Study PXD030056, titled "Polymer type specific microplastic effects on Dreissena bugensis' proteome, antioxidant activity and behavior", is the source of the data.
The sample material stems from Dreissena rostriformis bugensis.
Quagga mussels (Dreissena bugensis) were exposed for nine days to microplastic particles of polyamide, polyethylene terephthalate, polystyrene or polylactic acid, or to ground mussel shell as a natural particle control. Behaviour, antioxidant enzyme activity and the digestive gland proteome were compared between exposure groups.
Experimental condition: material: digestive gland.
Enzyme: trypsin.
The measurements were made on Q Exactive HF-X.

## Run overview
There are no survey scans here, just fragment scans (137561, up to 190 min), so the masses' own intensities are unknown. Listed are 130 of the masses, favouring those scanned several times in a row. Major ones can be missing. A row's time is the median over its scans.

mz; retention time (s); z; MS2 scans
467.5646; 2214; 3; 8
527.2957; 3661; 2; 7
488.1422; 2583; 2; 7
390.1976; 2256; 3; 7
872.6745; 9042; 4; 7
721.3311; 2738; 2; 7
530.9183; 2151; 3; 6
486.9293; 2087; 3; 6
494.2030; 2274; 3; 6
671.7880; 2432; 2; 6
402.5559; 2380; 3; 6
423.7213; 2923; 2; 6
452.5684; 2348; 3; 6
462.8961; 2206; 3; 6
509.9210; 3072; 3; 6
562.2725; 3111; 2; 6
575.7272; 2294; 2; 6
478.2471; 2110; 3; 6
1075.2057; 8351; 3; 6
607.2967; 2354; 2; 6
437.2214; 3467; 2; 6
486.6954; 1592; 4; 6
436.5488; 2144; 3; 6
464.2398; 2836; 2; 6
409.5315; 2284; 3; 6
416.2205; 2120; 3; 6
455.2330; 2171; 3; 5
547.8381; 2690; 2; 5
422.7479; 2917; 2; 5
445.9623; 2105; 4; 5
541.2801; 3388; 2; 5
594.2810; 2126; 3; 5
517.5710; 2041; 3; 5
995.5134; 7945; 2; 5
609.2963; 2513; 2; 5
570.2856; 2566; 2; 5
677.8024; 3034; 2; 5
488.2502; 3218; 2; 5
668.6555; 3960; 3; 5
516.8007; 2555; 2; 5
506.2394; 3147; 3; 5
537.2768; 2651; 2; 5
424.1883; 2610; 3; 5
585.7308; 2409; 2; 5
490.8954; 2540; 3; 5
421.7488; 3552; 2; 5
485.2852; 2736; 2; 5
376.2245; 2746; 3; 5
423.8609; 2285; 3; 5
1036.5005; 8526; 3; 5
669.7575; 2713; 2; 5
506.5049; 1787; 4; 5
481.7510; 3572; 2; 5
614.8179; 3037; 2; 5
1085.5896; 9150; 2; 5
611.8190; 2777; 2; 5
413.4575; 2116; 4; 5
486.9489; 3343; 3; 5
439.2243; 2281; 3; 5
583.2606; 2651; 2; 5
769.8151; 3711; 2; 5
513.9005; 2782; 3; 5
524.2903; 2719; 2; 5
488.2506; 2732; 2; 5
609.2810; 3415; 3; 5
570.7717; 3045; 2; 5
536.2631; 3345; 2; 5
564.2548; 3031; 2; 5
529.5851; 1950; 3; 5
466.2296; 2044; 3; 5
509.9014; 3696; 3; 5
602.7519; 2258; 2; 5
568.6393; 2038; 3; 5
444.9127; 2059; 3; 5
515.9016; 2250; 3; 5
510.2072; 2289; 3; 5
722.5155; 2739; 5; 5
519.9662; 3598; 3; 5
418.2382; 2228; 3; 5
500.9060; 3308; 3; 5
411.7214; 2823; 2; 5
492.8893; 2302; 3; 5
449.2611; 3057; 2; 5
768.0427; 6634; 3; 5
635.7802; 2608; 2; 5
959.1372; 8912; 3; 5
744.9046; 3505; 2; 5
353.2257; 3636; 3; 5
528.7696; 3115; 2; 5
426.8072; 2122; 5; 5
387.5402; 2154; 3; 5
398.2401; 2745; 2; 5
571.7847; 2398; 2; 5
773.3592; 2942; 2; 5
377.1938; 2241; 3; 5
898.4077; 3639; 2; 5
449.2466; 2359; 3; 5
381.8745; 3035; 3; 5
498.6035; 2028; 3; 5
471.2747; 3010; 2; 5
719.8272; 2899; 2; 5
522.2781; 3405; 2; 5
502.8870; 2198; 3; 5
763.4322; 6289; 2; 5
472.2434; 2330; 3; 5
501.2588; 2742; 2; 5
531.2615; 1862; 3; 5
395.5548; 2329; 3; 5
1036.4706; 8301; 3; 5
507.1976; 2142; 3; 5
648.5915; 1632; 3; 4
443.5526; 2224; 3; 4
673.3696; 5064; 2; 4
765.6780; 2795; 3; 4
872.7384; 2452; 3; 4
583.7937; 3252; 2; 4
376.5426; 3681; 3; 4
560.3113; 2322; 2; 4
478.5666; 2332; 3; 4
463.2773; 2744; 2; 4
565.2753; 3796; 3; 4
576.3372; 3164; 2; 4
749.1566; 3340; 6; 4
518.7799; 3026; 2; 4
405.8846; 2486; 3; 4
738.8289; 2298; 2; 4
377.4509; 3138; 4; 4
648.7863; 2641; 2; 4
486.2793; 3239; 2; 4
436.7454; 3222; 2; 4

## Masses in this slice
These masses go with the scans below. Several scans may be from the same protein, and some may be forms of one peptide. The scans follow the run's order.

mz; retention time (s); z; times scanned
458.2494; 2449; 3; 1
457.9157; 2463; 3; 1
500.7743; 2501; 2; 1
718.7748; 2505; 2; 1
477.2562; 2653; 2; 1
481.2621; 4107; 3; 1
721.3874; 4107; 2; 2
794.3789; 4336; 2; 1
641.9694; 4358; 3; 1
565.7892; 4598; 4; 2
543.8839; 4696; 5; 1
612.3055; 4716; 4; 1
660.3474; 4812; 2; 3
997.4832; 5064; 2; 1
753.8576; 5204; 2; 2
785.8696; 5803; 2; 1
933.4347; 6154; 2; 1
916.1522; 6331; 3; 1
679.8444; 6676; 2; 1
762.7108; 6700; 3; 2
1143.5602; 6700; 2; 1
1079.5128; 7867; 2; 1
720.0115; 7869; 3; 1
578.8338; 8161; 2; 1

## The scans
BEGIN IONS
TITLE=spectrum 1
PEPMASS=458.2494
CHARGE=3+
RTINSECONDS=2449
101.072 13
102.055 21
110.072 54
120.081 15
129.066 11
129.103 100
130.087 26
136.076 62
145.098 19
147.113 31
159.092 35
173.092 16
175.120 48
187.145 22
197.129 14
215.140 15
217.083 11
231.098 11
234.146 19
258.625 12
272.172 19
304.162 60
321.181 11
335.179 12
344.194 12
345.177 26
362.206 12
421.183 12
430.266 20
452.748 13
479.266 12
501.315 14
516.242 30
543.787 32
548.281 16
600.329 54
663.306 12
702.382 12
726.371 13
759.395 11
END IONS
Likeliest peptide: ATIERDGQAAALR isolated at M+1 (0.90)
Protein: Aconitate hydratase, mitochondrial (DPMN_035060, A0A9D4RML8, Dreissena polymorpha)
Identified fragments: 101.072 Imm-Q | 102.055 Imm-E | 145.098 a2+ | 173.092 b2+ | 175.120 y1+ | 479.266 y9++ | 501.315 y5+ | 543.787 y10++ | 600.329 y11++

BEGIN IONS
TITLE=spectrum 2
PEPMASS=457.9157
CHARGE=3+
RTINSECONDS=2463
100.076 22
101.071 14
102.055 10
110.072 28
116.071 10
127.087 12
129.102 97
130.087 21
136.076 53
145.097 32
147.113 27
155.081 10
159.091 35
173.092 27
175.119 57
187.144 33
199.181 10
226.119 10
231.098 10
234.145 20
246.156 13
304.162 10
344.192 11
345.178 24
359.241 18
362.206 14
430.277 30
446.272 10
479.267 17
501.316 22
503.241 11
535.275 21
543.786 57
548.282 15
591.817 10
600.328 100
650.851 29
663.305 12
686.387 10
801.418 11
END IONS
Likeliest peptide: ATIERDGQAAALR (0.99)
Protein: Aconitate hydratase, mitochondrial (DPMN_035060, A0A9D4RML8, Dreissena polymorpha)
Identified fragments: 101.071 Imm-Q | 102.055 Imm-E | 145.097 a2+ | 155.081 b2-H2O+ | 173.092 b2+ | 175.119 y1+ | 359.241 y3+ | 430.277 y4+ | 479.267 y9++ | 501.316 y5+ | 535.275 y10-NH3++ | 543.786 y10++ | 591.817 y11-NH3++ | 600.328 y11++ | 650.851 y12++ | 686.387 y7+ | 801.418 y8+

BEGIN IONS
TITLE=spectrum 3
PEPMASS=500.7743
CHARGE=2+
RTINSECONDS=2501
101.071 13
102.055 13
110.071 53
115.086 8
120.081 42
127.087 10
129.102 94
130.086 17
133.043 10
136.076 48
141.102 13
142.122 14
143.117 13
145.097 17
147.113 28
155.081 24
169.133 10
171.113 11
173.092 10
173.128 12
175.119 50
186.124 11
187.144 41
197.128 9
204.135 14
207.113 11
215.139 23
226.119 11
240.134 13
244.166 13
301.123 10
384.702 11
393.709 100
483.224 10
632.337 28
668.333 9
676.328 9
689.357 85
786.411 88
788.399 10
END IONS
Likeliest peptide: ITPGSEQIR (0.95)
Protein: Aconitate hydratase, mitochondrial (DPMN_035060, A0A9D4RML8, Dreissena polymorpha)
Identified fragments: 101.071 Imm-Q | 102.055 Imm-E | 127.087 internal-PG-CO | 155.081 internal-PG | 175.119 y1+ | 187.144 a2+ | 197.128 b2-H2O+ | 215.139 b2+ | 384.702 y7-H2O++ | 393.709 y7++ | 632.337 y5+ | 689.357 y6+ | 786.411 y7+

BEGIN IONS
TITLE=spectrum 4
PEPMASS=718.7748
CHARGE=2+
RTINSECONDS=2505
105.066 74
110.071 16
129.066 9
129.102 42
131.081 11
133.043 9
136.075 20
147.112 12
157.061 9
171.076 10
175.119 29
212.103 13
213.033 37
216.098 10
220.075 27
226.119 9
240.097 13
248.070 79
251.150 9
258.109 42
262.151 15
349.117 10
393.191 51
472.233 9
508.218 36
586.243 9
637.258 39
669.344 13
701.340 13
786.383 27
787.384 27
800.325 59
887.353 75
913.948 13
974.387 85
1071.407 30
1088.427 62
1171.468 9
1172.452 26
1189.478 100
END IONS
Likeliest peptide: SC(+57.02)TNSSYEDMSR (0.99)
Protein: Aconitate hydratase, mitochondrial (DPMN_035060, A0A9D4RML8, Dreissena polymorpha)
Identified fragments: 133.043 Imm-C(cam) | 136.075 Imm-Y | 175.119 y1+ | 216.098 internal-TN | 220.075 a2+ | 248.070 b2+ | 262.151 y2+ | 349.117 b3+ | 393.191 y3+ | 508.218 y4+ | 586.243 y10-H2O++ | 637.258 y5+ | 800.325 y6+ | 887.353 y7+ | 974.387 y8+ | 1071.407 y9-NH3+ | 1088.427 y9+ | 1171.468 y10-H2O+ | 1172.452 y10-NH3+ | 1189.478 y10+

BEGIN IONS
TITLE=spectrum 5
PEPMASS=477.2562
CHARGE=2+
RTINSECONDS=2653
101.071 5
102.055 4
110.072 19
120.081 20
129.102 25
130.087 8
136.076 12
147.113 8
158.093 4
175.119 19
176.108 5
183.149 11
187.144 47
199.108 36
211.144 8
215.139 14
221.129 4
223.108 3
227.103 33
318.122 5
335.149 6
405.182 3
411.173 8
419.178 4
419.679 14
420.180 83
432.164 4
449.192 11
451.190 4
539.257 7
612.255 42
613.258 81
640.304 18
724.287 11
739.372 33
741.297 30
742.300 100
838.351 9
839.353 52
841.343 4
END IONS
Likeliest peptide: TIVTSYNR (0.80)
Protein: Aconitate hydratase, mitochondrial (DPMN_035060, A0A9D4RML8, Dreissena polymorpha), if the peptide is right
Identified fragments: 136.076 Imm-Y | 158.093 y1-NH3+ | 175.119 y1+ | 187.144 a2+ | 215.139 b2+ | 539.257 y4+ | 640.304 y5+ | 739.372 y6+

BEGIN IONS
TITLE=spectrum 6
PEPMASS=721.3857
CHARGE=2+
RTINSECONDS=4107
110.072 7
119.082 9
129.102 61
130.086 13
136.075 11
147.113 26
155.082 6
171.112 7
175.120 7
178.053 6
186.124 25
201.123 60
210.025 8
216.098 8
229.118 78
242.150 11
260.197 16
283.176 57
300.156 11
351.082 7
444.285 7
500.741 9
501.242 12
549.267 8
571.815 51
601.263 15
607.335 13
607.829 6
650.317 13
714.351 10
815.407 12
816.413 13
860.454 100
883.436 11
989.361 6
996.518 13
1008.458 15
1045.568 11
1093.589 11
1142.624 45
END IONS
Likeliest peptide: unidentified

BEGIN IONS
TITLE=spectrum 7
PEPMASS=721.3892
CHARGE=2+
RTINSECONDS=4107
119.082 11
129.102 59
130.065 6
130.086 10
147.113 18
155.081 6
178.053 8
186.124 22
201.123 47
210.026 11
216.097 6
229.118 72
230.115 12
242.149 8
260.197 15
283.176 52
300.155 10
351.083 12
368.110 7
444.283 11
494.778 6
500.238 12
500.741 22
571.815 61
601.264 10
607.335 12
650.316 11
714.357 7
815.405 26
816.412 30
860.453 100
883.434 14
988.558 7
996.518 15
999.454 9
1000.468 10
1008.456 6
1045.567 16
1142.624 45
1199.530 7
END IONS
Likeliest peptide: DLAPGKPVTC(+57.02)E(+14.02)IK (0.50)
Protein: Aconitate hydratase, mitochondrial (DPMN_035060, A0A9D4RML8, Dreissena polymorpha), if the peptide is right
Identified fragments: 129.102 y1-H2O+ | 130.086 y1-NH3+ | 147.113 y1+ | 155.081 internal-PG | 186.124 internal-GK | 201.123 a2+ | 229.118 b2+ | 260.197 y2+ | 283.176 internal-PGK | 300.155 b3+ | 494.778 y8++ | 571.815 y10++ | 601.264 internal-PVTC(+57.02)E(+14.02) | 607.335 y11++ | 860.453 y7+ | 988.558 y8+ | 1045.567 y9+ | 1142.624 y10+

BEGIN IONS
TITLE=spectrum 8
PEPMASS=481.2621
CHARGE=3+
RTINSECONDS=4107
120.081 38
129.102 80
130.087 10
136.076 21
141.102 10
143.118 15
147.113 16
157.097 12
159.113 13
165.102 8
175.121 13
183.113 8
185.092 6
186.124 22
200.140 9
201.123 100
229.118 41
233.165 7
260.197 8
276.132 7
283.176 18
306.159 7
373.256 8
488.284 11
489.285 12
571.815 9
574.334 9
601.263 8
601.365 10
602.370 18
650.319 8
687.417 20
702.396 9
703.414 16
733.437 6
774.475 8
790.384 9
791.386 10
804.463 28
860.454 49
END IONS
Likeliest peptide: no reliable match

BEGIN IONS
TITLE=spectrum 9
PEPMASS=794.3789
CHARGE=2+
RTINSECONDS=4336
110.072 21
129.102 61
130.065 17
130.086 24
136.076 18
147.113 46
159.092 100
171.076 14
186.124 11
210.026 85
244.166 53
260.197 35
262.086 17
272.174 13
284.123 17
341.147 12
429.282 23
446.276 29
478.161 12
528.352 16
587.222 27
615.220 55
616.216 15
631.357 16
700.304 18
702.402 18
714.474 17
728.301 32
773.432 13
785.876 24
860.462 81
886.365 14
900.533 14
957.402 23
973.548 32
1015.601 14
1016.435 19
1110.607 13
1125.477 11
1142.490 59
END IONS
Likeliest peptide: C(+57.02)TTDHISAAGQWLK (0.99)
Protein: Aconitate hydratase, mitochondrial (DPMN_035060, A0A9D4RML8, Dreissena polymorpha)
Identified fragments: 110.072 Imm-H | 129.102 y1-H2O+ | 130.086 y1-NH3+ | 147.113 y1+ | 159.092 Imm-W | 260.197 y2+ | 262.086 b2+ | 446.276 y3+ | 478.161 b4+ | 587.222 a5+ | 615.220 b5+ | 631.357 y5+ | 700.304 a6+ | 728.301 b6+ | 773.432 y7+ | 785.876 parent-NH3++ | 860.462 y8+ | 886.365 b8+ | 957.402 b9+ | 973.548 y9+ | 1110.607 y10+ | 1142.490 b11+

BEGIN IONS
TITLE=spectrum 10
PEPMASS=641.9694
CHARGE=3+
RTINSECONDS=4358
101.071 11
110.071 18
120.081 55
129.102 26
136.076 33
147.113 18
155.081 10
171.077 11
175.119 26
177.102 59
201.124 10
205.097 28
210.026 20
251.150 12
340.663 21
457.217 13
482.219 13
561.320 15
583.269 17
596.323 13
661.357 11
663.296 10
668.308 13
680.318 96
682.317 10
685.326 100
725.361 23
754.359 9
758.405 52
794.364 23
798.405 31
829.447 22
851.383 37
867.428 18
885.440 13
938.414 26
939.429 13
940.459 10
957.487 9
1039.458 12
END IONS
Likeliest peptide: GFDPGMNTFQAPPKDSSK (0.90)
Protein: Aconitate hydratase, mitochondrial (DPMN_035060, A0A9D4RML8, Dreissena polymorpha)
Identified fragments: 101.071 Imm-Q | 120.081 Imm-F | 129.102 y1-H2O+ | 147.113 y1+ | 177.102 a2+ | 205.097 b2+ | 661.357 y6+ | 754.359 y14++ | 758.405 y7+ | 794.364 y15-NH3++ | 829.447 y8+ | 851.383 y16-H2O++ | 940.459 y9-NH3+ | 957.487 y9+

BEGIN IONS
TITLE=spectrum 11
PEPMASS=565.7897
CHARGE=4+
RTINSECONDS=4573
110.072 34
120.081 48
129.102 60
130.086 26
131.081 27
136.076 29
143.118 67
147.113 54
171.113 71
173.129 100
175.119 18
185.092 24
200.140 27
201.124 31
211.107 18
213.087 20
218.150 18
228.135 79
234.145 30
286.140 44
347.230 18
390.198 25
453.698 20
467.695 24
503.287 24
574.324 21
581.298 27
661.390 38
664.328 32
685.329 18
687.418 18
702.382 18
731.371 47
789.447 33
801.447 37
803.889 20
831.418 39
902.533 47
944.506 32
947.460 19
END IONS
Likeliest peptide: VAVPSTVHC(+57.02)DHLIEAQLGGEK (0.99)
Protein: Aconitate hydratase, mitochondrial (DPMN_035060, A0A9D4RML8, Dreissena polymorpha)
Identified fragments: 110.072 Imm-H | 129.102 y1-H2O+ | 130.086 y1-NH3+ | 143.118 a2+ | 147.113 y1+ | 171.113 b2+ | 286.140 internal-PST | 390.198 y4+ | 503.287 y5+ | 664.328 y18+++ | 702.382 y7+ | 803.889 y14++ | 831.418 y8+ | 944.506 y9+ | 947.460 y17++
Looks chimeric with: LNLQNTVLSK (2+, m/z 565.33): 228.135 b2+ | 234.145 y2+ | 347.230 y3+ | 661.390 y6+ | 789.447 y7+ | 902.533 y8+

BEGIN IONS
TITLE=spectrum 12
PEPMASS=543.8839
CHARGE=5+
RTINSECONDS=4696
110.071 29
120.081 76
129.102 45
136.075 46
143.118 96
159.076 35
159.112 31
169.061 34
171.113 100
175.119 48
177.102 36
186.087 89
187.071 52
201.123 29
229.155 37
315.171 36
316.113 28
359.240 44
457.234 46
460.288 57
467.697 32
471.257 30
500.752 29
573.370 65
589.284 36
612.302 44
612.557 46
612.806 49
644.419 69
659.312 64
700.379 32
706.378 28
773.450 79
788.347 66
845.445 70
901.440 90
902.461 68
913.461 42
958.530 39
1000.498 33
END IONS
Relative to scan 11, this peptide measures about 455.25 Da heavier. Recurring here: that scan's b2+. Shifted by that mass: scan 11's y4+ to 845.445 (y8+ here), y5+ to 958.530 (y9+ here).
Likeliest peptide: VAVPSTVHC(+57.02)DHLIEAQLGGEKDLAR (0.90)
Protein: Aconitate hydratase, mitochondrial (DPMN_035060, A0A9D4RML8, Dreissena polymorpha)
Identified fragments: 110.071 Imm-H | 143.118 a2+ | 171.113 b2+ | 175.119 y1+ | 359.240 y3+ | 471.257 y9-NH3++ | 700.379 y13++ | 845.445 y8+ | 958.530 y9+

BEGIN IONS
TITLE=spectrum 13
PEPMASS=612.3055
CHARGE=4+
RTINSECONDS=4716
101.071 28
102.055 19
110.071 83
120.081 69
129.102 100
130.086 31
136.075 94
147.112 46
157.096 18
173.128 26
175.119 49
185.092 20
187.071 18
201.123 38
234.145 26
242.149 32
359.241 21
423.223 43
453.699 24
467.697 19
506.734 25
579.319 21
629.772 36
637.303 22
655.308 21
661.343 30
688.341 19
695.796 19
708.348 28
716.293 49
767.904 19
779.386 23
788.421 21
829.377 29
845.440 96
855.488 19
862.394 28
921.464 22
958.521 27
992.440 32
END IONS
Against scan 12, this peptide measures about 269.19 Da lighter. Shared peaks include that scan's y1+, y3+, y8+ and y9+.
Likeliest peptide: PSTVHC(+57.02)DHLIEAQLGGEKDLAR (0.90)
Protein: Aconitate hydratase, mitochondrial (DPMN_035060, A0A9D4RML8, Dreissena polymorpha)
Identified fragments: 101.071 Imm-Q | 102.055 Imm-E | 110.071 Imm-H | 157.096 a2+ | 175.119 y1+ | 185.092 b2+ | 359.241 y3+ | 423.223 y8++ | 467.697 b8++ | 579.319 y11++ | 788.421 y7+ | 845.440 y8+ | 958.521 y9+

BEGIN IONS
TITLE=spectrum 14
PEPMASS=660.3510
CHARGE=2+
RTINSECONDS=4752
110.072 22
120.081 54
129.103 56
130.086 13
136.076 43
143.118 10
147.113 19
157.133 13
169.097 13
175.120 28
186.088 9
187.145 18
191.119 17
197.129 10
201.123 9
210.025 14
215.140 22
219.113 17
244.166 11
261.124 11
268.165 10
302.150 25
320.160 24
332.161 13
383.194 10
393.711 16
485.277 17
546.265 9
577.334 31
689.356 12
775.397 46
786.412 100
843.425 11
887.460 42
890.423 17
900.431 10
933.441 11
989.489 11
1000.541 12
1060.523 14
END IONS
Against scan 3, the neutral mass is about 319.15 Da heavier. The peaks in common include scan 3's y1+, y6+, y7+ and y7++.
Likeliest peptide: AFTITPGSEQIR (0.99)
Protein: Aconitate hydratase, mitochondrial (DPMN_035060, A0A9D4RML8, Dreissena polymorpha)
Identified fragments: 120.081 Imm-F | 175.120 y1+ | 187.145 internal-TI-CO | 191.119 a2+ | 197.129 internal-TI-H2O | 215.140 internal-TI | 219.113 b2+ | 302.150 b3-H2O+ | 320.160 b3+ | 393.711 y7++ | 689.356 y6+ | 775.397 b8+ | 786.412 y7+ | 887.460 y8+ | 1000.541 y9+

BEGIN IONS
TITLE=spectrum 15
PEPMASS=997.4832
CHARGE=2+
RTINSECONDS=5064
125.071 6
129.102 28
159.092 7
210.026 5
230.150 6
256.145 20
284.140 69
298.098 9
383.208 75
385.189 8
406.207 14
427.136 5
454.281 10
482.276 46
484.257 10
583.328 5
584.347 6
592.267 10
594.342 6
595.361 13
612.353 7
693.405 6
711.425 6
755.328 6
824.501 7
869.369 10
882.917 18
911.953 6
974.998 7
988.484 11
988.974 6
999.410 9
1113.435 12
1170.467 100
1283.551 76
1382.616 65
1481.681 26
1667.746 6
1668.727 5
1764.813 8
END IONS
Likeliest peptide: no confident match

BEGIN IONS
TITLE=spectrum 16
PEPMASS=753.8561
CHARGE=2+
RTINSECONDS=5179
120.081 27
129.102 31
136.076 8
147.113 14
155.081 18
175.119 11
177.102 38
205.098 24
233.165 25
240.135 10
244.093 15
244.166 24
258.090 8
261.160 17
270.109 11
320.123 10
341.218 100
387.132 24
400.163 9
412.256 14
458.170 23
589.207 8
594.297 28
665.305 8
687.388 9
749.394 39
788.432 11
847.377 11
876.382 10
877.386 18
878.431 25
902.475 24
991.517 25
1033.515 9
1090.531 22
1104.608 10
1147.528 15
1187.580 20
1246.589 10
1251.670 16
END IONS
Against scan 10, the neutral mass is about 417.19 Da lighter. The peaks in common include scan 10's b2+ and y1+. Shifted by that mass: that scan's y6+ to 244.166 (y2+ here), y7+ to 341.218 (y3+ here), y8+ to 412.256 (y4+ here).
Likeliest peptide: GFDPGMNTFQAPPK (0.99)
Protein: Aconitate hydratase, mitochondrial (DPMN_035060, A0A9D4RML8, Dreissena polymorpha)
Identified fragments: 120.081 Imm-F | 129.102 y1-H2O+ | 147.113 y1+ | 155.081 internal-PG | 177.102 a2+ | 205.098 b2+ | 244.166 y2+ | 270.109 internal-DPG | 320.123 b3+ | 341.218 y3+ | 400.163 internal-PGMN | 412.256 y4+ | 594.297 y11++ | 687.388 y6+ | 788.432 y7+ | 902.475 y8+ | 1033.515 y9+ | 1090.531 y10+ | 1187.580 y11+

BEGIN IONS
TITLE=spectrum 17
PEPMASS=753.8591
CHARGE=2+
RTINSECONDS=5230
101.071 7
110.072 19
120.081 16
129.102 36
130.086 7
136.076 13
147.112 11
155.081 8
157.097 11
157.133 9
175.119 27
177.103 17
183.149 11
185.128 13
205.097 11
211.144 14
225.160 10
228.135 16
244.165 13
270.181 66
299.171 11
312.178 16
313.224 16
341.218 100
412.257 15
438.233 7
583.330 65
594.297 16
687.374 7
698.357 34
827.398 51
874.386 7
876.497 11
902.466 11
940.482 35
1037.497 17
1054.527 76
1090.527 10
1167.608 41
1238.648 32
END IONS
The same precursor as scan 16. Shared peaks include scan 16's y1+, y2+, y3+, y4+, y6+, y8+, y10+ and y11++.
Likeliest peptide: GFDPGMNTFQAPPK (0.99)
Protein: Aconitate hydratase, mitochondrial (DPMN_035060, A0A9D4RML8, Dreissena polymorpha)
Identified fragments: 101.071 Imm-Q | 120.081 Imm-F | 129.102 y1-H2O+ | 130.086 y1-NH3+ | 147.112 y1+ | 177.103 a2+ | 205.097 b2+ | 244.165 y2+ | 341.218 y3+ | 412.257 y4+ | 594.297 y11++ | 687.374 y6+ | 902.466 y8+ | 1090.527 y10+
Looks chimeric with: GVIALNLEDGTIHR (2+, m/z 754.42): 157.097 b2+ | 175.119 y1+ | 270.181 b3+ | 312.178 y2+ | 583.330 y5+ | 698.357 y6+ | 827.398 y7+ | 940.482 y8+ | 1054.527 y9+ | 1167.608 y10+ | 1238.648 y11+

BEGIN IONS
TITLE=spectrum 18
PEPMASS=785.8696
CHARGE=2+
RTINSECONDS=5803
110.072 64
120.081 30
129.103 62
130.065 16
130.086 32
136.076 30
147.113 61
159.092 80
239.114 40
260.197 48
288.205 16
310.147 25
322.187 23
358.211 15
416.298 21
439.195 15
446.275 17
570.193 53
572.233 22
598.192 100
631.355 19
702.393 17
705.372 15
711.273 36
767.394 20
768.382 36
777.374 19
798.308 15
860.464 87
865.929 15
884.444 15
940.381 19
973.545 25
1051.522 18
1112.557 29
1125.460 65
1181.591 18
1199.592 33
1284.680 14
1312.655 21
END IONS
Compared with scan 9, this peptide measures about 17.02 Da lighter. The peaks in common include that scan's y1+, y2+, y3+, y5+, y8+ and y9+. Shifted by that mass: scan 9's b5+ to 598.192, b6+ to 711.273, b9+ to 940.381, b11+ to 1125.460.
Likeliest peptide: C(+39.99)TTDHISAAGQWLK (0.70)
Protein: Aconitate hydratase, mitochondrial (DPMN_035060, A0A9D4RML8, Dreissena polymorpha), if the peptide is right
Identified fragments: 110.072 Imm-H | 129.103 y1-H2O+ | 130.086 y1-NH3+ | 147.113 y1+ | 159.092 Imm-W | 260.197 y2+ | 446.275 y3+ | 570.193 a5+ | 598.192 b5+ | 631.355 y5+ | 702.393 y6+ | 711.273 b6+ | 798.308 b7+ | 860.464 y8+ | 940.381 b9+ | 973.545 y9+ | 1125.460 b11+

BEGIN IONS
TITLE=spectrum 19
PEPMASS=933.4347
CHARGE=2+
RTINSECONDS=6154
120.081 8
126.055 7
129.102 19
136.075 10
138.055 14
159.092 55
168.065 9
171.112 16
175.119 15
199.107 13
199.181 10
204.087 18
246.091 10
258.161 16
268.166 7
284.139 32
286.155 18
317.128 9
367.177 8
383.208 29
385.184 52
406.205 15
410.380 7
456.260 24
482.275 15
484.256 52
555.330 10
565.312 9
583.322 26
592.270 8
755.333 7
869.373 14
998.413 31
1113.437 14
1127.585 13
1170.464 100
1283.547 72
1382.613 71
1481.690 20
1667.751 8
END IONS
Likeliest peptide: not identified

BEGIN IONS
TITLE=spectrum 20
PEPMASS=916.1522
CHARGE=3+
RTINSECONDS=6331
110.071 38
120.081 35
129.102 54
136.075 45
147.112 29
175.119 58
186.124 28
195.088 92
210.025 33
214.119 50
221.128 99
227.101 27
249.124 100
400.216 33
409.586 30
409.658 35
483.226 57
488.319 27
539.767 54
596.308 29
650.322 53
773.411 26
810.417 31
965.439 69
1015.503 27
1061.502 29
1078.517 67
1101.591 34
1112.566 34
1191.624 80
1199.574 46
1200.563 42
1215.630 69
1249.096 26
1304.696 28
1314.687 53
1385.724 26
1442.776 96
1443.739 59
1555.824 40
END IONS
Likeliest peptide: unknown

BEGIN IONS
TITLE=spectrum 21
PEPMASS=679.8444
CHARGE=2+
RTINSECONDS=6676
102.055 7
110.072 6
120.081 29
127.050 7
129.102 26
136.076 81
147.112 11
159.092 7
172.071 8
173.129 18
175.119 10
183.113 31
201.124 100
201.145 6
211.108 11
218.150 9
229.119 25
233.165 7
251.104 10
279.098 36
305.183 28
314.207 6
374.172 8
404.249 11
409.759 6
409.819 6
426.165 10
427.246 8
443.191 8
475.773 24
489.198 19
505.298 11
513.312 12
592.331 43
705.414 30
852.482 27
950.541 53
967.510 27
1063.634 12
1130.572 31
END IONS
Likeliest peptide: EVYDFLSTVSAK (0.99)
Protein: Aconitate hydratase, mitochondrial (DPMN_035060, A0A9D4RML8, Dreissena polymorpha)
Identified fragments: 102.055 a1+ | 120.081 Imm-F | 129.102 y1-H2O+ | 136.076 Imm-Y | 147.112 y1+ | 201.124 a2+ | 211.108 b2-H2O+ | 218.150 y2+ | 229.119 b2+ | 251.104 internal-YD-CO | 279.098 internal-YD | 305.183 y3+ | 374.172 b3-H2O+ | 404.249 y4+ | 426.165 internal-YDF | 489.198 b4-H2O+ | 505.298 y5+ | 592.331 y6+ | 705.414 y7+ | 852.482 y8+ | 967.510 y9+ | 1130.572 y10+

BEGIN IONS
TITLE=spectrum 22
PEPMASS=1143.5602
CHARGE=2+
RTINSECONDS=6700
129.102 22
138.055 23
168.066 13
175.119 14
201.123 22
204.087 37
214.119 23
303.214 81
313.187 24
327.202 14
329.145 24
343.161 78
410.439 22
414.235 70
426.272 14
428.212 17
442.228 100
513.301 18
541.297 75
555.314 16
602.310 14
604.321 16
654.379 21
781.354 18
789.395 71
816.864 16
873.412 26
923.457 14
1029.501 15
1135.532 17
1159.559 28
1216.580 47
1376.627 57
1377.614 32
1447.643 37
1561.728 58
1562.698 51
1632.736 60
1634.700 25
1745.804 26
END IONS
Likeliest peptide: DIGGVVLANAC(+57.02)GPC(+57.02)IGQWDRK (0.99)
Protein: Aconitate hydratase, mitochondrial (DPMN_035060, A0A9D4RML8, Dreissena polymorpha)
Identified fragments: 129.102 y1-H2O+ | 201.123 a2+ | 214.119 internal-GGV | 303.214 y2+ | 313.187 internal-GGVV | 327.202 internal-IGGV | 343.161 b4+ | 414.235 a5+ | 442.228 b5+ | 513.301 a6+ | 541.297 b6+ | 604.321 y4+ | 654.379 b7+ | 781.354 y13++ | 789.395 y6+ | 816.864 y14++ | 873.412 y15++ | 1029.501 y19++ | 1159.559 y9+ | 1216.580 y10+ | 1376.627 y11+ | 1447.643 y12+ | 1561.728 y13+ | 1632.736 y14+ | 1745.804 y15+

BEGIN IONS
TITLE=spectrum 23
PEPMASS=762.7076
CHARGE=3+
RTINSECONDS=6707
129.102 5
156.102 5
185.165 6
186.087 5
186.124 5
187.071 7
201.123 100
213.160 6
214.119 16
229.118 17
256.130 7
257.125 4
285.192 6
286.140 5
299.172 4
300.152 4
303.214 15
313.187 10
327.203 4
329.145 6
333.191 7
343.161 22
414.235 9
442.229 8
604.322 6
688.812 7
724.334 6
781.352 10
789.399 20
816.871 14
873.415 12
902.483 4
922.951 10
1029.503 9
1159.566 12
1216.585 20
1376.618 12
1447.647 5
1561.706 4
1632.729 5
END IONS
Same neutral mass as scan 22, in a different charge state and at about the same time. The peaks in common include scan 22's y11+, y12+, y13+, y13++, y14+, y14++, y15++ and y19++.
Likeliest peptide: DIGGVVLANAC(+57.02)GPC(+57.02)IGQWDRK (0.99)
Protein: Aconitate hydratase, mitochondrial (DPMN_035060, A0A9D4RML8, Dreissena polymorpha)
Identified fragments: 129.102 y1-H2O+ | 185.165 internal-VL-CO | 186.087 internal-AN | 201.123 a2+ | 213.160 internal-VL | 214.119 internal-GGV | 229.118 b2+ | 257.125 internal-ANA | 286.140 b3+ | 299.172 internal-LAN | 303.214 y2+ | 313.187 internal-GGVV | 327.203 internal-IGGV | 343.161 b4+ | 414.235 a5+ | 442.229 b5+ | 604.322 y4+ | 688.812 y11++ | 724.334 y12++ | 781.352 y13++ | 789.399 y6+ | 816.871 y14++ | 873.415 y15++ | 902.483 y7+ | 922.951 y16++ | 1029.503 y19++ | 1159.566 y9+ | 1216.585 y10+ | 1376.618 y11+ | 1447.647 y12+ | 1561.706 y13+ | 1632.729 y14+

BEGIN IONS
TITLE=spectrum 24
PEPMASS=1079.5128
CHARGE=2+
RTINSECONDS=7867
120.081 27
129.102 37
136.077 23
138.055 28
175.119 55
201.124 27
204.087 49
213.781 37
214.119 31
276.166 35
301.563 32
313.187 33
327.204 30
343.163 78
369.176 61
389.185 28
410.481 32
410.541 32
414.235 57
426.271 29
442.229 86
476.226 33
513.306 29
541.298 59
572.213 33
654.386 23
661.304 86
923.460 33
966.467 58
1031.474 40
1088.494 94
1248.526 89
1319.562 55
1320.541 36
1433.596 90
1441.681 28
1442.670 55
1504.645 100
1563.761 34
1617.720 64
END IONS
Compared with scan 23, this peptide measures about 128.09 Da lighter. Recurring here: that scan's b4+ and b5+. Moved by the same mass: scan 23's y2+ to 175.119 (y1+ here), y4+ to 476.226 (y3+ here), y6+ to 661.304 (y5+ here), y9+ to 1031.474 (y8+ here), y10+ to 1088.494 (y9+ here).
Likeliest peptide: DIGGVVLANAC(+57.02)GPC(+57.02)IGQWDR (0.99)
Protein: Aconitate hydratase, mitochondrial (DPMN_035060, A0A9D4RML8, Dreissena polymorpha)
Identified fragments: 175.119 y1+ | 201.124 a2+ | 214.119 internal-GGV | 313.187 internal-GGVV | 327.204 internal-IGGV | 343.163 b4+ | 414.235 a5+ | 442.229 b5+ | 476.226 y3+ | 513.306 a6+ | 541.298 b6+ | 654.386 b7+ | 661.304 y5+ | 1031.474 y8+ | 1088.494 y9+ | 1248.526 y10+ | 1319.562 y11+ | 1433.596 y12+ | 1504.645 y13+ | 1617.720 y14+

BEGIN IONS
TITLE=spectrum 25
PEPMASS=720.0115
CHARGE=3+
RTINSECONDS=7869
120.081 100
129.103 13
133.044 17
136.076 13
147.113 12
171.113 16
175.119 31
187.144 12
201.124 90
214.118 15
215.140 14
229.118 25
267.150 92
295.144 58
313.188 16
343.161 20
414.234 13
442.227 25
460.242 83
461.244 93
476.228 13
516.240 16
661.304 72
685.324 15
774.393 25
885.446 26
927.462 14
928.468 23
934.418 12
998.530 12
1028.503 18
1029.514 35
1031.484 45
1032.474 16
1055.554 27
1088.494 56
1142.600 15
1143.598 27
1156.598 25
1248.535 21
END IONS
The same neutral mass as scan 24, at another charge and at about the same time. Recurring here: scan 24's b4+, b5+, y1+, y3+, y5+, y8+, y9+ and y10+.
Likeliest peptide: DIGGVVLANAC(+57.02)GPC(+57.02)IGQWDR (0.99)
Protein: Aconitate hydratase, mitochondrial (DPMN_035060, A0A9D4RML8, Dreissena polymorpha)
Identified fragments: 133.044 Imm-C(cam) | 175.119 y1+ | 201.124 a2+ | 214.118 internal-GGV | 229.118 b2+ | 313.188 internal-GGVV | 343.161 b4+ | 414.234 a5+ | 442.227 b5+ | 476.228 y3+ | 516.240 y8++ | 661.304 y5+ | 774.393 y6+ | 934.418 y7+ | 1031.484 y8+ | 1088.494 y9+ | 1248.535 y10+
Looks chimeric with: VALTGLTVAEYFR (2+, m/z 720.40): 171.113 b2+ | 885.446 y7+ | 998.530 y8+ | 1055.554 y9+ | 1156.598 y10+

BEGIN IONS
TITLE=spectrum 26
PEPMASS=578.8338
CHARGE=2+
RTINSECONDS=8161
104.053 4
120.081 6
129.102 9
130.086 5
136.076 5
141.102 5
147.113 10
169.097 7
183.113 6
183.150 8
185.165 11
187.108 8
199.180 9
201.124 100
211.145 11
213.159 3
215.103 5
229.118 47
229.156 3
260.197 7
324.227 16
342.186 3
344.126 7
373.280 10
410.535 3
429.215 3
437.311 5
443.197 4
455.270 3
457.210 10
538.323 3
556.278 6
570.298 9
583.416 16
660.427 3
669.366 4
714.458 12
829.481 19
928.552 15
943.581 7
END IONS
Likeliest peptide: DLVDMPILIK (0.99)
Protein: Aconitate hydratase, mitochondrial (DPMN_035060, A0A9D4RML8, Dreissena polymorpha)
Identified fragments: 104.053 Imm-M | 129.102 y1-H2O+ | 130.086 y1-NH3+ | 147.113 y1+ | 183.150 internal-PI-CO | 185.165 internal-LV-CO | 187.108 internal-VD-CO | 201.124 a2+ | 211.145 internal-PI | 213.159 internal-LV | 215.103 internal-VD | 229.118 b2+ | 260.197 y2+ | 324.227 internal-PIL | 342.186 internal-MPI | 344.126 internal-DMP | 373.280 y3+ | 437.311 internal-PILI | 443.197 internal-VDMP | 455.270 internal-MPIL | 457.210 internal-DMPI | 583.416 y5+ | 714.458 y6+ | 829.481 y7+ | 928.552 y8+

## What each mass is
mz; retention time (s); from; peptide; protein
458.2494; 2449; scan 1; ATIERDGQAAALR isolated at M+1; Aconitate hydratase, mitochondrial (A0A9D4RML8)
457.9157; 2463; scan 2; ATIERDGQAAALR; Aconitate hydratase, mitochondrial (A0A9D4RML8)
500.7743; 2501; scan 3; ITPGSEQIR; Aconitate hydratase, mitochondrial (A0A9D4RML8)
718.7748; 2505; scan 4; SC(+57.02)TNSSYEDMSR; Aconitate hydratase, mitochondrial (A0A9D4RML8)
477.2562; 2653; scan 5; TIVTSYNR (uncertain); Aconitate hydratase, mitochondrial (A0A9D4RML8), if the peptide is right
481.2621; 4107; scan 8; no label; -
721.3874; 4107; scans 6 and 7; DLAPGKPVTC(+57.02)E(+14.02)IK (uncertain); Aconitate hydratase, mitochondrial (A0A9D4RML8), if the peptide is right
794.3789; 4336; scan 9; C(+57.02)TTDHISAAGQWLK; Aconitate hydratase, mitochondrial (A0A9D4RML8)
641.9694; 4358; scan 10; GFDPGMNTFQAPPKDSSK; Aconitate hydratase, mitochondrial (A0A9D4RML8)
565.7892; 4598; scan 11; VAVPSTVHC(+57.02)DHLIEAQLGGEK; Aconitate hydratase, mitochondrial (A0A9D4RML8)
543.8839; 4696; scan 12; VAVPSTVHC(+57.02)DHLIEAQLGGEKDLAR; Aconitate hydratase, mitochondrial (A0A9D4RML8)
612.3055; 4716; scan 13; PSTVHC(+57.02)DHLIEAQLGGEKDLAR; Aconitate hydratase, mitochondrial (A0A9D4RML8)
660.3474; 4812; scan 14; AFTITPGSEQIR; Aconitate hydratase, mitochondrial (A0A9D4RML8)
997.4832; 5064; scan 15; no label; -
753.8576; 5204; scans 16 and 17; GFDPGMNTFQAPPK; Aconitate hydratase, mitochondrial (A0A9D4RML8)
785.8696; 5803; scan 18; C(+39.99)TTDHISAAGQWLK (uncertain); Aconitate hydratase, mitochondrial (A0A9D4RML8), if the peptide is right
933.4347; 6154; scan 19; no label; -
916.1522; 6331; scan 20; no label; -
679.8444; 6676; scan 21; EVYDFLSTVSAK; Aconitate hydratase, mitochondrial (A0A9D4RML8)
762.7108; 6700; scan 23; DIGGVVLANAC(+57.02)GPC(+57.02)IGQWDRK; Aconitate hydratase, mitochondrial (A0A9D4RML8)
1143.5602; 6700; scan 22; DIGGVVLANAC(+57.02)GPC(+57.02)IGQWDRK; Aconitate hydratase, mitochondrial (A0A9D4RML8)
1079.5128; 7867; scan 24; DIGGVVLANAC(+57.02)GPC(+57.02)IGQWDR; Aconitate hydratase, mitochondrial (A0A9D4RML8)
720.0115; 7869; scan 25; DIGGVVLANAC(+57.02)GPC(+57.02)IGQWDR; Aconitate hydratase, mitochondrial (A0A9D4RML8)
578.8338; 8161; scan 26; DLVDMPILIK; Aconitate hydratase, mitochondrial (A0A9D4RML8)

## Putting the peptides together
- Scans 1, 2, 3, 4, 9, 10, 11, 12, 13, 14, 16, 17, 21, 22, 23, 24, 25 and 26: 14 peptides of Aconitate hydratase, mitochondrial (DPMN_035060, A0A9D4RML8, Dreissena polymorpha). These scans cover residues 145-169, 176-187, 411-422, 440-485, 563-580, 605-614 and 619-632 of its 808 residues. Scans 5, 7 and 18 may belong here too.